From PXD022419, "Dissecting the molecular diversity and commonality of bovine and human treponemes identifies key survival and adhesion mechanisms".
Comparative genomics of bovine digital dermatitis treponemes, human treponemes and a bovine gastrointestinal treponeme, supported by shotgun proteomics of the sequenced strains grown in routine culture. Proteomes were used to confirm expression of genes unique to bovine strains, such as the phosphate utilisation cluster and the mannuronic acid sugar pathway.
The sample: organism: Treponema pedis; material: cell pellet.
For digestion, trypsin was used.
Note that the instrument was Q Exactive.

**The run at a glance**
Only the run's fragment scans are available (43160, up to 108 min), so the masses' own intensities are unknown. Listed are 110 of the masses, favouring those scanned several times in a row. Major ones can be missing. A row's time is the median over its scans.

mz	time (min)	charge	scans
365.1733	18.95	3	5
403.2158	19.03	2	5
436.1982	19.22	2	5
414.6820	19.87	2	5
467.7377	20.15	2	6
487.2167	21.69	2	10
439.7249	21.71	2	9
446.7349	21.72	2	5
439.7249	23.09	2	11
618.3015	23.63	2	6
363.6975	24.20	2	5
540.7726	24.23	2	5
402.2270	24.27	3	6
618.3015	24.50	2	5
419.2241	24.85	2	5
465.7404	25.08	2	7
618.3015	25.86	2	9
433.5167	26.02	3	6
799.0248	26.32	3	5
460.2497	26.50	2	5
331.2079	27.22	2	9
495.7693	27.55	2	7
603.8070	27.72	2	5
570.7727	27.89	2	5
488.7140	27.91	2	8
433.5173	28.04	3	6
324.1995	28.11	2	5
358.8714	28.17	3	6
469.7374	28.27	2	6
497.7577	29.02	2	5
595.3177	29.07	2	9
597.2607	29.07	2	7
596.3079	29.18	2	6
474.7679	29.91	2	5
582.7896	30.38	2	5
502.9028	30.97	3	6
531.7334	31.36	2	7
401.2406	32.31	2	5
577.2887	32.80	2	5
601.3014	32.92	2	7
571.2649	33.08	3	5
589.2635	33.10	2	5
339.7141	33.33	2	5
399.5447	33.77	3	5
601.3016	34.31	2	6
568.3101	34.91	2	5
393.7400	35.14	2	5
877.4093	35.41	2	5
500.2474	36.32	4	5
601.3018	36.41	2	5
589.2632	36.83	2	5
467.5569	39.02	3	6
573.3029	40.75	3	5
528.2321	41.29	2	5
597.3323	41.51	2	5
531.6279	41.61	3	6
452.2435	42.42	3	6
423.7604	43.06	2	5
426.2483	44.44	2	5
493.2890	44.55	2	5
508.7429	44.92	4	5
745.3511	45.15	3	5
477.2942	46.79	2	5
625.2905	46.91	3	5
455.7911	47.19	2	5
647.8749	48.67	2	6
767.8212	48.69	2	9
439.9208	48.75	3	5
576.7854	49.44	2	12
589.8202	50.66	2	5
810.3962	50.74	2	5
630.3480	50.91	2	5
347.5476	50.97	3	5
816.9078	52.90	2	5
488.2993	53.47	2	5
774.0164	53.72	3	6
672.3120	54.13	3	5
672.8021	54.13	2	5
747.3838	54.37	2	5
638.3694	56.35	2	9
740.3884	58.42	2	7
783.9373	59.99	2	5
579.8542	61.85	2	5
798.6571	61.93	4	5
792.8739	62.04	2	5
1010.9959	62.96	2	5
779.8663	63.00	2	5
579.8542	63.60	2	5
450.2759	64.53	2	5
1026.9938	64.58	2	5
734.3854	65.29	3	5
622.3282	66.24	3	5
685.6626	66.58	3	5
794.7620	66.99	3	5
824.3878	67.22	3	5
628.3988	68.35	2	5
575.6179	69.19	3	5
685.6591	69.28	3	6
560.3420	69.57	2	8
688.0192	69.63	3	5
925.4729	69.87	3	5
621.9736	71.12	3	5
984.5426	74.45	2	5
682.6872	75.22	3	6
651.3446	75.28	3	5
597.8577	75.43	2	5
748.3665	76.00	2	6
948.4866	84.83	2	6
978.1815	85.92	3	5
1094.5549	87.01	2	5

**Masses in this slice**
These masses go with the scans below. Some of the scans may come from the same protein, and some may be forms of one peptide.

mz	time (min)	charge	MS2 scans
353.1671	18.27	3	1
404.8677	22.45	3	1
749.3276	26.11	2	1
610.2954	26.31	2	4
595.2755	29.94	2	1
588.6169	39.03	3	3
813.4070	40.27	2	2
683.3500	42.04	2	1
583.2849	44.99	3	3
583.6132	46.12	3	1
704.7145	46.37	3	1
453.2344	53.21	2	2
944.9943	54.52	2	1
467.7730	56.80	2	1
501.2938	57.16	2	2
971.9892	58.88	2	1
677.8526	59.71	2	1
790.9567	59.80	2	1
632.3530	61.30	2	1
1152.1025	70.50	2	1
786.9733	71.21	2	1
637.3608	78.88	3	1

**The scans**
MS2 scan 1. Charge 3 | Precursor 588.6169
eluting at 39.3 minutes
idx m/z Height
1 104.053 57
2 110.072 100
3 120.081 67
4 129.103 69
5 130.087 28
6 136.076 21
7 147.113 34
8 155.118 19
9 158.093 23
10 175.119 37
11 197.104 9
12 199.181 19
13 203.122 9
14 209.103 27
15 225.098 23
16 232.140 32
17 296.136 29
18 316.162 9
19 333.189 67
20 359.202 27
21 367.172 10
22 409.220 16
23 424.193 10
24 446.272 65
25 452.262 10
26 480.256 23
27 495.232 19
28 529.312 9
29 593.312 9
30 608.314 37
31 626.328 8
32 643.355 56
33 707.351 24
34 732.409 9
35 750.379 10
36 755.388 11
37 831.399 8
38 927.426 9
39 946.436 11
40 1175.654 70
Putative peptide: IASHAQFNGMNM(ox)LTGR (prob. 98%)
From: Flagellar filament 33 kDa core protein (P21989, Treponema phagedenis)
Ion assignments: 110.072 (Imm-H); 333.189 (y3); 120.081 (Imm-F); 446.272 (y4); 104.053 (Imm-M); 643.355 (y6-64); 608.314 (b6); 175.119 (y1); 232.140 (y2); 296.136 (int(ASH)); 209.103 (int(HA)); 707.351 (y6); 225.098 (int(SH)); 158.093 (y1-17); 480.256 (b5); 409.220 (b4); 755.388 (b7); 367.172 (int(ASHA)); 452.262 (a5); 424.193 (int(SHAQ)); 197.104 (int(SH-28)); 593.312 (y5); 316.162 (y3-17); 529.312 (y5-64)

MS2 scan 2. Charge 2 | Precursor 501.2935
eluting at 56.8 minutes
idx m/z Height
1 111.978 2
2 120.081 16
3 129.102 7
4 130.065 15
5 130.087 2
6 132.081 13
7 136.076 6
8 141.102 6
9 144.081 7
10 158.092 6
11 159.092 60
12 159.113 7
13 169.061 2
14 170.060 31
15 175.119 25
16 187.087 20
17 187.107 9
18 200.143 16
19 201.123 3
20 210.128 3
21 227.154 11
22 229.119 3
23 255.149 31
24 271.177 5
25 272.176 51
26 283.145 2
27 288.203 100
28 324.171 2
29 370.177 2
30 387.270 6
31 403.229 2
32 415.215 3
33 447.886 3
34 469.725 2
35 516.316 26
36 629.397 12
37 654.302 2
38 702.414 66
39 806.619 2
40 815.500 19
Putative peptide: WISVLDIR (prob. 99%)
From: DNA ligase (ligA, S5ZVM5, Treponema pedis)
Ion assignments: 288.203 (y2); 702.414 (y6); 159.092 (Imm-W); 272.176 (a2); 516.316 (y4); 175.119 (y1); 815.500 (y7); 187.107 (int(SV)); 159.113 (int(SV-28)); 158.092 (y1-17); 271.177 (y2-17); 229.119 (int(LD)); 201.123 (int(IS)); 403.229 (y3)

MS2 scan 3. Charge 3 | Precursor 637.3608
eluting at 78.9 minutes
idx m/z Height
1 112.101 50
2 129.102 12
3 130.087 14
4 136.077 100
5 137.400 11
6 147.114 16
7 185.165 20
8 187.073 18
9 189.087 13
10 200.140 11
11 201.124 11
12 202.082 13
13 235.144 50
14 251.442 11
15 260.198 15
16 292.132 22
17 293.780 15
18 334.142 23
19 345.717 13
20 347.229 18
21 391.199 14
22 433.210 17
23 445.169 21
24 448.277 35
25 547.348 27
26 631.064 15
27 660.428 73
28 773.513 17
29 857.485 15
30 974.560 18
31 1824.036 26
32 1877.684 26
Putative peptide: VYQFGEVLSNILVTSLK (prob. 99%)
From: DNA ligase (ligA, S5ZVM5, Treponema pedis)
Ion assignments: 136.077 (Imm-Y); 660.428 (y6); 235.144 (a2); 448.277 (y4); 547.348 (y5); 334.142 (int(FGE)); 292.132 (int(YQ)); 187.073 (int(GE)); 347.229 (y3); 773.513 (y7); 433.210 (int(FGEV)); 147.114 (y1); 260.198 (y2); 391.199 (b3); 130.087 (y1-17); 189.087 (int(TS)); 202.082 (int(SN)); 129.102 (y1-18); 201.124 (int(LS))

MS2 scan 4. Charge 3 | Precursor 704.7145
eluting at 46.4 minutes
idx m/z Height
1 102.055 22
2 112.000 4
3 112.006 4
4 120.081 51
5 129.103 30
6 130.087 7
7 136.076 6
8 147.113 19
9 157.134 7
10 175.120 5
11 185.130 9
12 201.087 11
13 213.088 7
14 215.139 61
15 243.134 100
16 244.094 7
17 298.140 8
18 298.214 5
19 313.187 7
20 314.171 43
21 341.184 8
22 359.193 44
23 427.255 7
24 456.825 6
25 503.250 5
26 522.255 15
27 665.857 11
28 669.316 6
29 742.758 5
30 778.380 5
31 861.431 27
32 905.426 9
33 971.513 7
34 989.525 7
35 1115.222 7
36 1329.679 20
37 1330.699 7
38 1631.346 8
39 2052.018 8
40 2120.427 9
Putative peptide: IEALIENPSGVKPIEYPDK (prob. 99%)
From: DNA ligase (ligA, S5ZVM5, Treponema pedis)
Ion assignments: 243.134 (b2); 215.139 (a2); 359.193 (y3); 314.171 (b3); 129.103 (y1-18); 861.431 (y7); 102.055 (Imm-E); 147.113 (y1); 522.255 (y4); 201.087 (int(EA)); 185.130 (int(AL)); 341.184 (y3-18); 157.134 (int(AL-28)); 971.513 (y8-18); 989.525 (y8); 213.088 (int(PD)); 244.094 (int(EN)); 130.087 (y1-17); 427.255 (b4); 136.076 (Imm-Y); 503.250 (int(PIEY)); 778.380 (y14-17^2); 298.214 (int(ALI))

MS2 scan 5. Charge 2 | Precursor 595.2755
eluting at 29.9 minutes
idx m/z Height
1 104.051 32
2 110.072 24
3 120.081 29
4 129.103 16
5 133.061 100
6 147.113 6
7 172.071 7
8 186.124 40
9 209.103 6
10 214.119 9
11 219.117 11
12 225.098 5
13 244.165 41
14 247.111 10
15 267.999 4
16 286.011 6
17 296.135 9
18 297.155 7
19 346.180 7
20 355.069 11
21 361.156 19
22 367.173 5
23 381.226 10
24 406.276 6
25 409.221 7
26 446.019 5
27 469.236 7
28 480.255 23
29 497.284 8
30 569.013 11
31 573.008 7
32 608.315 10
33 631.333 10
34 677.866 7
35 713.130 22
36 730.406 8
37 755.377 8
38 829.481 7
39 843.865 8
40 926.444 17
Against scan 1, this peptide measures about 574.29 Da lighter. Recurring here: that scan's b4, b5, b6 and b7. Shifted by that mass: scan 1's y6 to 133.061 (y1 here).
Putative peptide: IASHAQFNGMN (prob. 99%)
From: Flagellar filament 33 kDa core protein (P21989, Treponema phagedenis)
Ion assignments: 133.061 (y1); 244.165 (a3); 104.051 (Imm-M); 120.081 (Imm-F); 110.072 (Imm-H); 480.255 (b5); 926.444 (b9); 608.315 (b6); 381.226 (a4); 296.135 (int(ASH)); 755.377 (b7); 409.221 (b4); 172.071 (int(NG)); 209.103 (int(HA)); 225.098 (int(SH)); 367.173 (int(ASHA))

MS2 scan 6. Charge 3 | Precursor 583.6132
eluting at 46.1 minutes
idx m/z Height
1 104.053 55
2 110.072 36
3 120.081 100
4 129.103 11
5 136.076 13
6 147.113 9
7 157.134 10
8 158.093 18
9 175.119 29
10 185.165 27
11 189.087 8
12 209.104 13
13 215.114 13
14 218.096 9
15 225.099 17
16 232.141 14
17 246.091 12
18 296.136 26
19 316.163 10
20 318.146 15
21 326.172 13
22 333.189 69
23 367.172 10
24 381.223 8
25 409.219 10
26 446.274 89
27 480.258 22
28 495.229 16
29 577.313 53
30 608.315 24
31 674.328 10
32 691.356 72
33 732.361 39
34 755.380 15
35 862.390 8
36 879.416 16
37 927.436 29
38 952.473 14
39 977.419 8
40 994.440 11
Against scan 1, this peptide measures about 15.01 Da lighter. The peaks in common include scan 1's b4, b5, b6, b7, y1, y2, y3 and y4.
Putative peptide: IASHAQFN(deam)GMNMLTGR (prob. 99%)
From: Flagellar filament 33 kDa core protein (P21989, Treponema phagedenis)
Ion assignments: 120.081 (Imm-F); 446.274 (y4); 691.356 (y6); 333.189 (y3); 104.053 (Imm-M); 577.313 (y5); 110.072 (Imm-H); 927.436 (b9); 175.119 (y1); 296.136 (int(ASH)); 608.315 (b6); 480.258 (b5); 158.093 (y1-17); 225.099 (int(SH)); 879.416 (y8); 755.380 (b7); 232.141 (y2); 215.114 (y2-17); 209.104 (int(HA)); 246.091 (int(MN)); 994.440 (y9); 316.163 (y3-17); 367.172 (int(ASHA)); 157.134 (a2); 409.219 (b4); 674.328 (y6-17); 218.096 (int(MN-28)); 381.223 (a4); 862.390 (y8-17); 977.419 (y9-17)

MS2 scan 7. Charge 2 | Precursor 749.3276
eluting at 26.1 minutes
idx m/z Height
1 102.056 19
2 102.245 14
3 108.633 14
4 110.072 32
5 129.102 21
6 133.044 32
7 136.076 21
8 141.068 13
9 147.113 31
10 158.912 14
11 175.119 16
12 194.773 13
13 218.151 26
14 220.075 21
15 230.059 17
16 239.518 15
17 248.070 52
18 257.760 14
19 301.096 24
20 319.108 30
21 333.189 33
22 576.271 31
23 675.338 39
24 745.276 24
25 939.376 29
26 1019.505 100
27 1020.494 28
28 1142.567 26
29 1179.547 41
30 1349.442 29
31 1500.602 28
Putative peptide: C(cam)SAC(cam)GSSLVNEGTR (prob. 99%)
From: DNA ligase (ligA, S5ZVM5, Treponema pedis)
Ion assignments: 1019.505 (y10); 248.070 (b2); 1179.547 (y11); 675.338 (y6); 333.189 (y3); 133.044 (a1); 576.271 (y5); 319.108 (b3); 301.096 (b3-18); 220.075 (a2); 102.056 (Imm-E); 230.059 (b2-18); 175.119 (y1)

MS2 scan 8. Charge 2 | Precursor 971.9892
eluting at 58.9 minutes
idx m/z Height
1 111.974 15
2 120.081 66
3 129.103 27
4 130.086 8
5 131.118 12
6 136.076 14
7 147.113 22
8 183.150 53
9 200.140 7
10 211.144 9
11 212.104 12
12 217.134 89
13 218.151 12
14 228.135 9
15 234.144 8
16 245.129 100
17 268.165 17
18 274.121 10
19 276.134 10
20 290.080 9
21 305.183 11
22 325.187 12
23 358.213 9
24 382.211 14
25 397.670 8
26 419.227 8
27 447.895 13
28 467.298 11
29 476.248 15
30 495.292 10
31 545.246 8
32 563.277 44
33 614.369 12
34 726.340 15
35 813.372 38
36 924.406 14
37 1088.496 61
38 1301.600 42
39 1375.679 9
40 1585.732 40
Putative peptide: FPIGGGIGGVFQSYSGNSAK (prob. 99%)
From: Lipoprotein (TPE_1550, S5ZUZ7, Treponema pedis)
Ion assignments: 245.129 (b2); 217.134 (a2); 120.081 (Imm-F); 1088.496 (y10); 183.150 (int(PI-28)); 563.277 (y6); 1301.600 (y13); 1585.732 (y17); 813.372 (y8); 129.103 (y1-18); 147.113 (y1); 268.165 (int(PIG)); 726.340 (y7); 476.248 (y5); 136.076 (Imm-Y); 924.406 (y9-17); 382.211 (int(PIGGG)); 325.187 (int(PIGG)); 218.151 (y2); 305.183 (y3); 495.292 (int(PIGGGI)); 276.134 (int(FQ)); 211.144 (int(PI)); 228.135 (int(IGG)); 358.213 (b3); 130.086 (y1-17); 419.227 (y4); 200.140 (y2-18)

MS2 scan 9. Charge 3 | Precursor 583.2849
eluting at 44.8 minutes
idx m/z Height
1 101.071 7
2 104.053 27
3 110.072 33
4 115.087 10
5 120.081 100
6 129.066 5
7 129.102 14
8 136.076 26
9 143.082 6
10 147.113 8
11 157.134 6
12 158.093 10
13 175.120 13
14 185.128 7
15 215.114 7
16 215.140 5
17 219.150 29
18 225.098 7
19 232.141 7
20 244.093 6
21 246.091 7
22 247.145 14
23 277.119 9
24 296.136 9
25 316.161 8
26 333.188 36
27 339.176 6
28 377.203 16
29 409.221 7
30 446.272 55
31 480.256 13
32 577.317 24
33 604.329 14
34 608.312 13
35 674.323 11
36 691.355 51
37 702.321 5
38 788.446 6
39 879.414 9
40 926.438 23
Against scan 6, this peptide measures about 0.98 Da lighter. Shared peaks include that scan's b6, y1, y2, y3, y4, y5, y6 and y8. Moved by the same mass: that scan's b9 to 926.438.
Putative peptide: IASHAQFNGMNMLTGR (prob. 99%)
From: Flagellar filament 33 kDa core protein (P21989, Treponema phagedenis)
Ion assignments: 120.081 (Imm-F); 446.272 (y4); 691.355 (y6); 333.188 (y3); 110.072 (Imm-H); 104.053 (Imm-M); 577.317 (y5); 926.438 (b9); 608.312 (b6); 480.256 (b5); 175.120 (y1); 674.323 (y6-17); 158.093 (y1-17); 879.414 (y8); 296.136 (int(ASH)); 316.161 (y3-17); 225.098 (int(SH)); 215.114 (y2-17); 185.128 (b2); 409.221 (b4); 232.141 (y2); 246.091 (int(MN)); 101.071 (Imm-Q); 157.134 (a2); 215.140 (int(LT))

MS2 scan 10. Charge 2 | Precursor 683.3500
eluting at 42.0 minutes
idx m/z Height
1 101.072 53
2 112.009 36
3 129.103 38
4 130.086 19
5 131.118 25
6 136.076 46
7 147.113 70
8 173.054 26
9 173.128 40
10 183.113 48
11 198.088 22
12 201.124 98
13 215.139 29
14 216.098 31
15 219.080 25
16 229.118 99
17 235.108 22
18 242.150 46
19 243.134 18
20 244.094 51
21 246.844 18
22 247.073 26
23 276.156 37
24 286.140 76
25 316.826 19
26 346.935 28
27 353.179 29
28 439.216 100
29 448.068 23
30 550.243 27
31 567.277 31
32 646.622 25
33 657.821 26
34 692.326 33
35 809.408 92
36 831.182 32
Putative peptide: LDGASIELQYEK (prob. 99%)
From: DNA ligase (ligA, S5ZVM5, Treponema pedis)
Ion assignments: 439.216 (y3); 229.118 (b2); 201.124 (a2); 809.408 (y6); 286.140 (b3); 147.113 (y1); 101.072 (Imm-Q); 244.094 (int(DGA)); 136.076 (Imm-Y); 242.150 (int(LQ)); 129.103 (y1-18); 276.156 (y2); 216.098 (int(GAS)); 567.277 (y4); 215.139 (int(IE-28)); 550.243 (y4-17); 173.054 (int(DG)); 198.088 (int(GAS-18)); 130.086 (y1-17); 243.134 (int(IE))

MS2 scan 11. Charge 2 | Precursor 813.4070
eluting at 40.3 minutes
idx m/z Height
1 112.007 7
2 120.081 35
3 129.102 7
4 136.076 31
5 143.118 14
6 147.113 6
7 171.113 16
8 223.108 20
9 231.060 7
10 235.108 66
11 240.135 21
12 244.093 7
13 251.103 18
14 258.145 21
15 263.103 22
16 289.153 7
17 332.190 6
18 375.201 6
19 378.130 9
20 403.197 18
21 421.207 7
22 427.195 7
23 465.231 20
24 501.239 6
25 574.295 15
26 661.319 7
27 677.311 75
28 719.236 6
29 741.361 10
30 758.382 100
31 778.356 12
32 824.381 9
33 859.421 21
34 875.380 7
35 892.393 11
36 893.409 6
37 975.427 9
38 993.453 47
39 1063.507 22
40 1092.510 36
Putative peptide: GLSYLVTNTPDSGSSK (prob. 99%)
From: DNA ligase (ligA, S5ZVM5, Treponema pedis)
Ion assignments: 677.311 (y7); 993.453 (y10); 1092.510 (y11); 136.076 (Imm-Y); 240.135 (b3-18); 258.145 (b3); 465.231 (y5); 223.108 (int(SY-28)); 403.197 (b4-18); 251.103 (int(SY)); 171.113 (b2); 143.118 (a2); 778.356 (y8); 892.393 (y9); 975.427 (y10-18); 421.207 (b4); 875.380 (y9-17); 129.102 (y1-18); 147.113 (y1)

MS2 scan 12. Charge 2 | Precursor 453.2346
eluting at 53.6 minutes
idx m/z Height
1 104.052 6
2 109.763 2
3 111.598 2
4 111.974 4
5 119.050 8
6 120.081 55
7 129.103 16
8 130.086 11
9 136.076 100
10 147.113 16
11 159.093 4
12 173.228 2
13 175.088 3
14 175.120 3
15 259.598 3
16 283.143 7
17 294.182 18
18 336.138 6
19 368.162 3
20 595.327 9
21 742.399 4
Putative peptide: YFGMIFK (prob. 95%)
From: Lipoprotein (TPE_1550, S5ZUZ7, Treponema pedis)
Ion assignments: 136.076 (Imm-Y); 120.081 (Imm-F); 294.182 (y2); 147.113 (y1); 129.103 (y1-18); 130.086 (y1-17); 595.327 (y5); 283.143 (a2); 336.138 (int(FGM)); 104.052 (Imm-M); 742.399 (y6); 368.162 (b3)

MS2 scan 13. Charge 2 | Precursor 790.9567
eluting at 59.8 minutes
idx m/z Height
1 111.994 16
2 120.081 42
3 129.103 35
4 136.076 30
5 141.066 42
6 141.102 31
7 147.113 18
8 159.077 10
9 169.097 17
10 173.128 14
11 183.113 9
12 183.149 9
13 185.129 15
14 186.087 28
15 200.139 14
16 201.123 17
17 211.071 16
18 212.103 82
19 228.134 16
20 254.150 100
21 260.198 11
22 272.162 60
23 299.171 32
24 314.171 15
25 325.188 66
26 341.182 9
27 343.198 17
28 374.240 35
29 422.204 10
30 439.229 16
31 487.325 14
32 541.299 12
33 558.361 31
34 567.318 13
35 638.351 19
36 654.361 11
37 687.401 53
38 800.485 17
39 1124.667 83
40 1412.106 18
Putative peptide: ASLANPNIIEALNLK (prob. 99%)
From: DNA ligase (ligA, S5ZVM5, Treponema pedis)
Ion assignments: 254.150 (b3-18); 1124.667 (y10); 212.103 (int(NP)); 325.188 (b4-18); 272.162 (b3); 687.401 (y6); 141.066 (b2-18); 374.240 (y3); 129.103 (y1-18); 299.171 (int(LAN)); 558.361 (y5); 186.087 (int(AN)); 638.351 (int(PNIIEA)); 147.113 (y1); 800.485 (y7); 201.123 (int(SL)); 343.198 (b4); 228.134 (int(NI)); 439.229 (b5-18); 185.129 (int(LA)); 314.171 (int(IEA)); 200.139 (int(NI-28)); 487.325 (y4); 173.128 (int(SL-28)); 567.318 (int(PNIIE)); 260.198 (y2); 159.077 (b2); 183.113 (int(SL-18))

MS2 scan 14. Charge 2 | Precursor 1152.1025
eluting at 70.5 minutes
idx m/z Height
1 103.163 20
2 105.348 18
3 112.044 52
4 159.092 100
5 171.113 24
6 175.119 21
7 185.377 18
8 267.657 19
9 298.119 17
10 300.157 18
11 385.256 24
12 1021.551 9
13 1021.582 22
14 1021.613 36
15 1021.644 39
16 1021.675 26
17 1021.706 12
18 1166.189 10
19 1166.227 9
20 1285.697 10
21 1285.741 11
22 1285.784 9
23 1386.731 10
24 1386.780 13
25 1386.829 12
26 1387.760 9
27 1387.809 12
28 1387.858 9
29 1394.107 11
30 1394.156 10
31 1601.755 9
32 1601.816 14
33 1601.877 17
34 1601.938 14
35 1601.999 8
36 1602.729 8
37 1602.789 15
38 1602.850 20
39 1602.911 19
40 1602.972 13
Putative peptide: GIEWSESGATYTPIALIEPIR (prob. 90%)
From: DNA ligase (ligA, S5ZVM5, Treponema pedis)
Ion assignments: 159.092 (Imm-W); 1021.644 (y9); 171.113 (b2); 385.256 (y3); 175.119 (y1); 300.157 (b3); 1601.877 (y15); 1386.780 (y12); 1285.741 (y11)

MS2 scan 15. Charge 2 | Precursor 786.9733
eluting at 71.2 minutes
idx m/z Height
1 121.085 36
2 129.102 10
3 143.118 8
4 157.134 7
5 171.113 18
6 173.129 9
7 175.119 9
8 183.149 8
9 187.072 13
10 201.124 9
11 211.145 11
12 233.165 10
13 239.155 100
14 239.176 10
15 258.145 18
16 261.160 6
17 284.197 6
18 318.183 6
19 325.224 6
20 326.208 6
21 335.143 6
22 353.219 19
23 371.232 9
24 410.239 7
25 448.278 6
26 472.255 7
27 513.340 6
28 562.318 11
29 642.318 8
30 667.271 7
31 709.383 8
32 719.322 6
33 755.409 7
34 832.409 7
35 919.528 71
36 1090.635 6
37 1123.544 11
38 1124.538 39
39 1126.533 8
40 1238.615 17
Putative peptide: IGLSLGIPLFNTSIK (prob. 99%)
From: Lipoprotein (TPE_1550, S5ZUZ7, Treponema pedis)
Ion assignments: 919.528 (y8); 353.219 (b4-18); 171.113 (b2); 258.145 (int(GLS)); 562.318 (y5); 129.102 (y1-18); 371.232 (b4); 709.383 (y6); 143.118 (a2); 472.255 (int(PLFN)); 284.197 (b3); 448.278 (y4)

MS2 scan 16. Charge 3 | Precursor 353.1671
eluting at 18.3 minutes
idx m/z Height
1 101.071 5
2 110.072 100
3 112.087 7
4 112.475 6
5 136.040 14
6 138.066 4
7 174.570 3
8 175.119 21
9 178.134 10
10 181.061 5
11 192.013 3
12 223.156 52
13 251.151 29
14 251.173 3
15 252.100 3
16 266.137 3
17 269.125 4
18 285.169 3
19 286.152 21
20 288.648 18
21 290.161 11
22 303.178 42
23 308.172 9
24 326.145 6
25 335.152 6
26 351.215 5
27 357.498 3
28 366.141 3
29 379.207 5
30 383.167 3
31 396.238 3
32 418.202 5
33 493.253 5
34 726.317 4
Putative peptide: HIGANM(ox)DQR (prob. 99%)
From: Flagellar filament 33 kDa core protein (P21989, Treponema phagedenis)
Ion assignments: 110.072 (Imm-H); 223.156 (a2); 303.178 (y2); 251.151 (b2); 286.152 (y2-17); 175.119 (y1); 290.161 (b3-18); 308.172 (b3); 112.087 (Imm-R-17); 418.202 (y3); 493.253 (b5); 101.071 (Imm-Q); 379.207 (b4); 351.215 (a4); 285.169 (y2-18)

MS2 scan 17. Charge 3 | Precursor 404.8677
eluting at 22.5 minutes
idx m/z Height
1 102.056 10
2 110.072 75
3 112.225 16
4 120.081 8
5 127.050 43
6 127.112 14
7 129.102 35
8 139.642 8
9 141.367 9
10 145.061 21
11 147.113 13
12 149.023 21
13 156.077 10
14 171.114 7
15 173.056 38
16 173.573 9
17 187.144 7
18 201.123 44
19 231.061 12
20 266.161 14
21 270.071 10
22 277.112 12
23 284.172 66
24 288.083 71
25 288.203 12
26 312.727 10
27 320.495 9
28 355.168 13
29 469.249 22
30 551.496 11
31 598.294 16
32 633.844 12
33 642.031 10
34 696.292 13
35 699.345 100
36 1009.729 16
Putative peptide: IGDDITENAHK (prob. 99%)
From: DNA ligase (ligA, S5ZVM5, Treponema pedis)
Ion assignments: 699.345 (y6); 110.072 (Imm-H); 288.083 (int(GDD)); 284.172 (y2); 129.102 (y1-18); 469.249 (y4); 598.294 (y5); 266.161 (y2-18); 147.113 (y1); 102.056 (Imm-E); 171.114 (b2)

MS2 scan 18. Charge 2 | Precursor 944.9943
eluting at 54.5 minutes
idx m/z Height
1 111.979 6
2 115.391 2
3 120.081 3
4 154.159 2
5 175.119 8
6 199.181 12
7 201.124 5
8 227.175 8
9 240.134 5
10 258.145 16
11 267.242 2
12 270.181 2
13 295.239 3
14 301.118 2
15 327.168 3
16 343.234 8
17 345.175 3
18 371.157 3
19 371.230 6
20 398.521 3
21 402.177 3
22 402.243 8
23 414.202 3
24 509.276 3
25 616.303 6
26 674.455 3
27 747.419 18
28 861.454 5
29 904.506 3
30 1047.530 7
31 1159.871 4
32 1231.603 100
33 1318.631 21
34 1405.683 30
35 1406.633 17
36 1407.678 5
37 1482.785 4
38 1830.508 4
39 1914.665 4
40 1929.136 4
Putative peptide: ILSGLSSPSGENPFTGGIR (prob. 99%)
From: DNA ligase (ligA, S5ZVM5, Treponema pedis)
Ion assignments: 1231.603 (y12); 1405.683 (y14); 1318.631 (y13); 747.419 (y7); 258.145 (int(LSG)); 199.181 (a2); 402.243 (y4); 227.175 (b2); 343.234 (a4); 175.119 (y1); 1047.530 (y10); 616.303 (y12^2); 371.230 (b4); 861.454 (y8); 240.134 (int(LSG-18)); 201.124 (int(LS)); 345.175 (int(SGLS)); 120.081 (Imm-F); 371.157 (int(PSGE))

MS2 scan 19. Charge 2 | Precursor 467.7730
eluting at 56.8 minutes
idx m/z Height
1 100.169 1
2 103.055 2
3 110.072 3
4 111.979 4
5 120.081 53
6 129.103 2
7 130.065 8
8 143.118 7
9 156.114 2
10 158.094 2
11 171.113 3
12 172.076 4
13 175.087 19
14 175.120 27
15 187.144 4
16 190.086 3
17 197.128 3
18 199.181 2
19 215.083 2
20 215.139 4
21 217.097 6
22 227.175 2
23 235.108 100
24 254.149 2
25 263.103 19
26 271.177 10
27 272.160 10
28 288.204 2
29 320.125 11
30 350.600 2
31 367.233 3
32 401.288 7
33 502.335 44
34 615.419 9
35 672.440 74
Putative peptide: DFGITLIR (prob. 99%)
From: DNA ligase (ligA, S5ZVM5, Treponema pedis)
Ion assignments: 235.108 (a2); 672.440 (y6); 120.081 (Imm-F); 502.335 (y4); 175.120 (y1); 263.103 (b2); 320.125 (b3); 271.177 (y2-17); 272.160 (int(GIT)); 615.419 (y5); 401.288 (y3); 143.118 (int(GI-28)); 215.139 (int(IT)); 187.144 (int(IT-28)); 197.128 (int(IT-18)); 171.113 (int(GI)); 288.204 (y2); 227.175 (int(LI)); 254.149 (int(GIT-18)); 199.181 (int(LI-28)); 158.094 (y1-17)

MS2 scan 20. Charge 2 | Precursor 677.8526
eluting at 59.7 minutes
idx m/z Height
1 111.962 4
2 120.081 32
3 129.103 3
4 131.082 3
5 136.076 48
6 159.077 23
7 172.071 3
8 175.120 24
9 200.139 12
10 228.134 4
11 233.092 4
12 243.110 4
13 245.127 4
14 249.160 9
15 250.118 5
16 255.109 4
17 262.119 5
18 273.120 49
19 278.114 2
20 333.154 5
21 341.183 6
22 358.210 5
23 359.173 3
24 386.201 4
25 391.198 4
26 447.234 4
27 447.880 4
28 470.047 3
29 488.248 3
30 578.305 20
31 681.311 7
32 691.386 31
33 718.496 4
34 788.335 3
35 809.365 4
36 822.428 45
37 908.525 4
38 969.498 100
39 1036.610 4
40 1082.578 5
Putative peptide: TGNIFMINFAAR (prob. 99%)
From: Lipoprotein (TPE_1550, S5ZUZ7, Treponema pedis)
Ion assignments: 969.498 (y8); 273.120 (b3); 822.428 (y7); 120.081 (Imm-F); 691.386 (y6); 175.120 (y1); 159.077 (b2); 578.305 (y5); 200.139 (int(NI-28)); 1082.578 (y9); 262.119 (int(NF)); 358.210 (a4); 333.154 (int(NFA)); 228.134 (int(NI)); 245.127 (a3); 386.201 (b4); 255.109 (b3-18); 447.234 (y4-17); 131.082 (a2); 172.071 (int(GN)); 359.173 (int(MIN))

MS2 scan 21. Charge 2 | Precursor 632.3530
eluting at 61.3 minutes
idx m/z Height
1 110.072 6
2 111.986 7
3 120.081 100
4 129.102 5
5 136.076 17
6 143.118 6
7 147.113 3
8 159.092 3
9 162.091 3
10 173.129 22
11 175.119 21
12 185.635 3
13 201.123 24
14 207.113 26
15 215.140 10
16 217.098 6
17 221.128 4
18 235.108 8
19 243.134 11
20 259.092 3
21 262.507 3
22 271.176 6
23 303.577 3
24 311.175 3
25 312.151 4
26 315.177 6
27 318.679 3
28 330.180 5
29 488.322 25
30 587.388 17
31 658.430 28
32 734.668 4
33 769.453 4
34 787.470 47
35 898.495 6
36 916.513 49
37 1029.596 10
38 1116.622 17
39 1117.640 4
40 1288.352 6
Putative peptide: FSLEEAVTVLR (prob. 99%)
From: DNA ligase (ligA, S5ZVM5, Treponema pedis)
Ion assignments: 120.081 (Imm-F); 916.513 (y8); 787.470 (y7); 658.430 (y6); 207.113 (a2); 488.322 (y4); 201.123 (int(SL)); 173.129 (int(SL-28)); 175.119 (y1); 587.388 (y5); 1116.622 (y10); 243.134 (int(LE)); 1029.596 (y9); 215.140 (int(LE-28)); 235.108 (b2); 217.098 (b2-18); 271.176 (y2-17); 898.495 (y8-18); 330.180 (b3-18); 769.453 (y7-18); 259.092 (int(EE))

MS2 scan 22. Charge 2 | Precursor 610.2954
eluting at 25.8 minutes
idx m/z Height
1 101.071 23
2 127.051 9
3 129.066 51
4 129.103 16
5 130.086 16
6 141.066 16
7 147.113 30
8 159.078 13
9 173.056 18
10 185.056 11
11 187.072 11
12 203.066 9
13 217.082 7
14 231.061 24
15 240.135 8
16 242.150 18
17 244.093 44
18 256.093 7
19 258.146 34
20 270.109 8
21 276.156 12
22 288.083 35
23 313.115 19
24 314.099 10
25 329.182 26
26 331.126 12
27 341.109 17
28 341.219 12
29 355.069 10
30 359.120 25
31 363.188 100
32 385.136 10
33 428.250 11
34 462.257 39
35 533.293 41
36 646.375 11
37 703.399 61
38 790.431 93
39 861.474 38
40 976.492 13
Putative peptide: AGDDASGLAVSEK (prob. 99%)
From: Flagellar filament 33 kDa core protein (P21989, Treponema phagedenis)
Ion assignments: 363.188 (y3); 790.431 (y8); 703.399 (y7); 129.066 (b2); 244.093 (b3); 533.293 (y5); 462.257 (y4); 861.474 (y9); 288.083 (int(GDD)); 258.146 (y2-18); 147.113 (y1); 329.182 (int(ASGL)); 359.120 (b4); 231.061 (int(DD)); 101.071 (a2); 173.056 (int(GD)); 242.150 (int(GLA)); 341.109 (b4-18); 130.086 (y1-17); 129.103 (y1-18); 141.066 (int(AS-18)); 159.078 (int(AS)); 976.492 (y10); 341.219 (int(GLAV)); 276.156 (y2); 331.126 (a4); 646.375 (y6); 187.072 (int(DA)); 203.066 (int(DD-28)); 217.082 (int(SE))

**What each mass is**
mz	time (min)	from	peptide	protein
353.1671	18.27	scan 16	HIGANM(ox)DQR	Flagellar filament 33 kDa core protein (P21989)
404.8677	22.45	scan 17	IGDDITENAHK	ligA
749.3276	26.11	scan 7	C(cam)SAC(cam)GSSLVNEGTR	ligA
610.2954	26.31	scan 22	AGDDASGLAVSEK	Flagellar filament 33 kDa core protein (P21989)
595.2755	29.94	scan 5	IASHAQFNGMN	Flagellar filament 33 kDa core protein (P21989)
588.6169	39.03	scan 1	IASHAQFNGMNM(ox)LTGR	Flagellar filament 33 kDa core protein (P21989)
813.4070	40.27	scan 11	GLSYLVTNTPDSGSSK	ligA
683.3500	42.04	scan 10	LDGASIELQYEK	ligA
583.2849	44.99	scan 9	IASHAQFNGMNMLTGR	Flagellar filament 33 kDa core protein (P21989)
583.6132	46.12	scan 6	IASHAQFN(deam)GMNMLTGR	Flagellar filament 33 kDa core protein (P21989)
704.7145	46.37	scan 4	IEALIENPSGVKPIEYPDK	ligA
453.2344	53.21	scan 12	YFGMIFK	Lipoprotein (S5ZUZ7)
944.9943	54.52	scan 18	ILSGLSSPSGENPFTGGIR	ligA
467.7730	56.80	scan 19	DFGITLIR	ligA
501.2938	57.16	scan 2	WISVLDIR	ligA
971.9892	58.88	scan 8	FPIGGGIGGVFQSYSGNSAK	Lipoprotein (S5ZUZ7)
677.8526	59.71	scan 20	TGNIFMINFAAR	Lipoprotein (S5ZUZ7)
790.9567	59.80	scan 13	ASLANPNIIEALNLK	ligA
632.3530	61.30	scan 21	FSLEEAVTVLR	ligA
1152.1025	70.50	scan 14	GIEWSESGATYTPIALIEPIR	ligA
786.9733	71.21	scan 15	IGLSLGIPLFNTSIK	Lipoprotein (S5ZUZ7)
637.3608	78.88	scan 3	VYQFGEVLSNILVTSLK	ligA

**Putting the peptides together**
- Scans 1, 5, 6, 9, 16 and 22: 4 peptides of Flagellar filament 33 kDa core protein (P21989, Treponema phagedenis). These scans cover residues 39-51, 124-139 and 156-164 of its 286 residues.
- Scans 2, 3, 4, 7, 10, 11, 13, 14, 17, 18, 19 and 21: 12 peptides of DNA ligase (ligA, S5ZVM5, Treponema pedis). These scans cover residues 100-111, 125-135, 142-160, 296-327, 336-350, 367-399, 418-433, 523-539 and 605-620 of its 643 residues.
- Scans 8, 12, 15 and 20: 4 peptides of Lipoprotein (TPE_1550, S5ZUZ7, Treponema pedis). These scans cover residues 57-71, 136-162 and 198-209 of its 212 residues.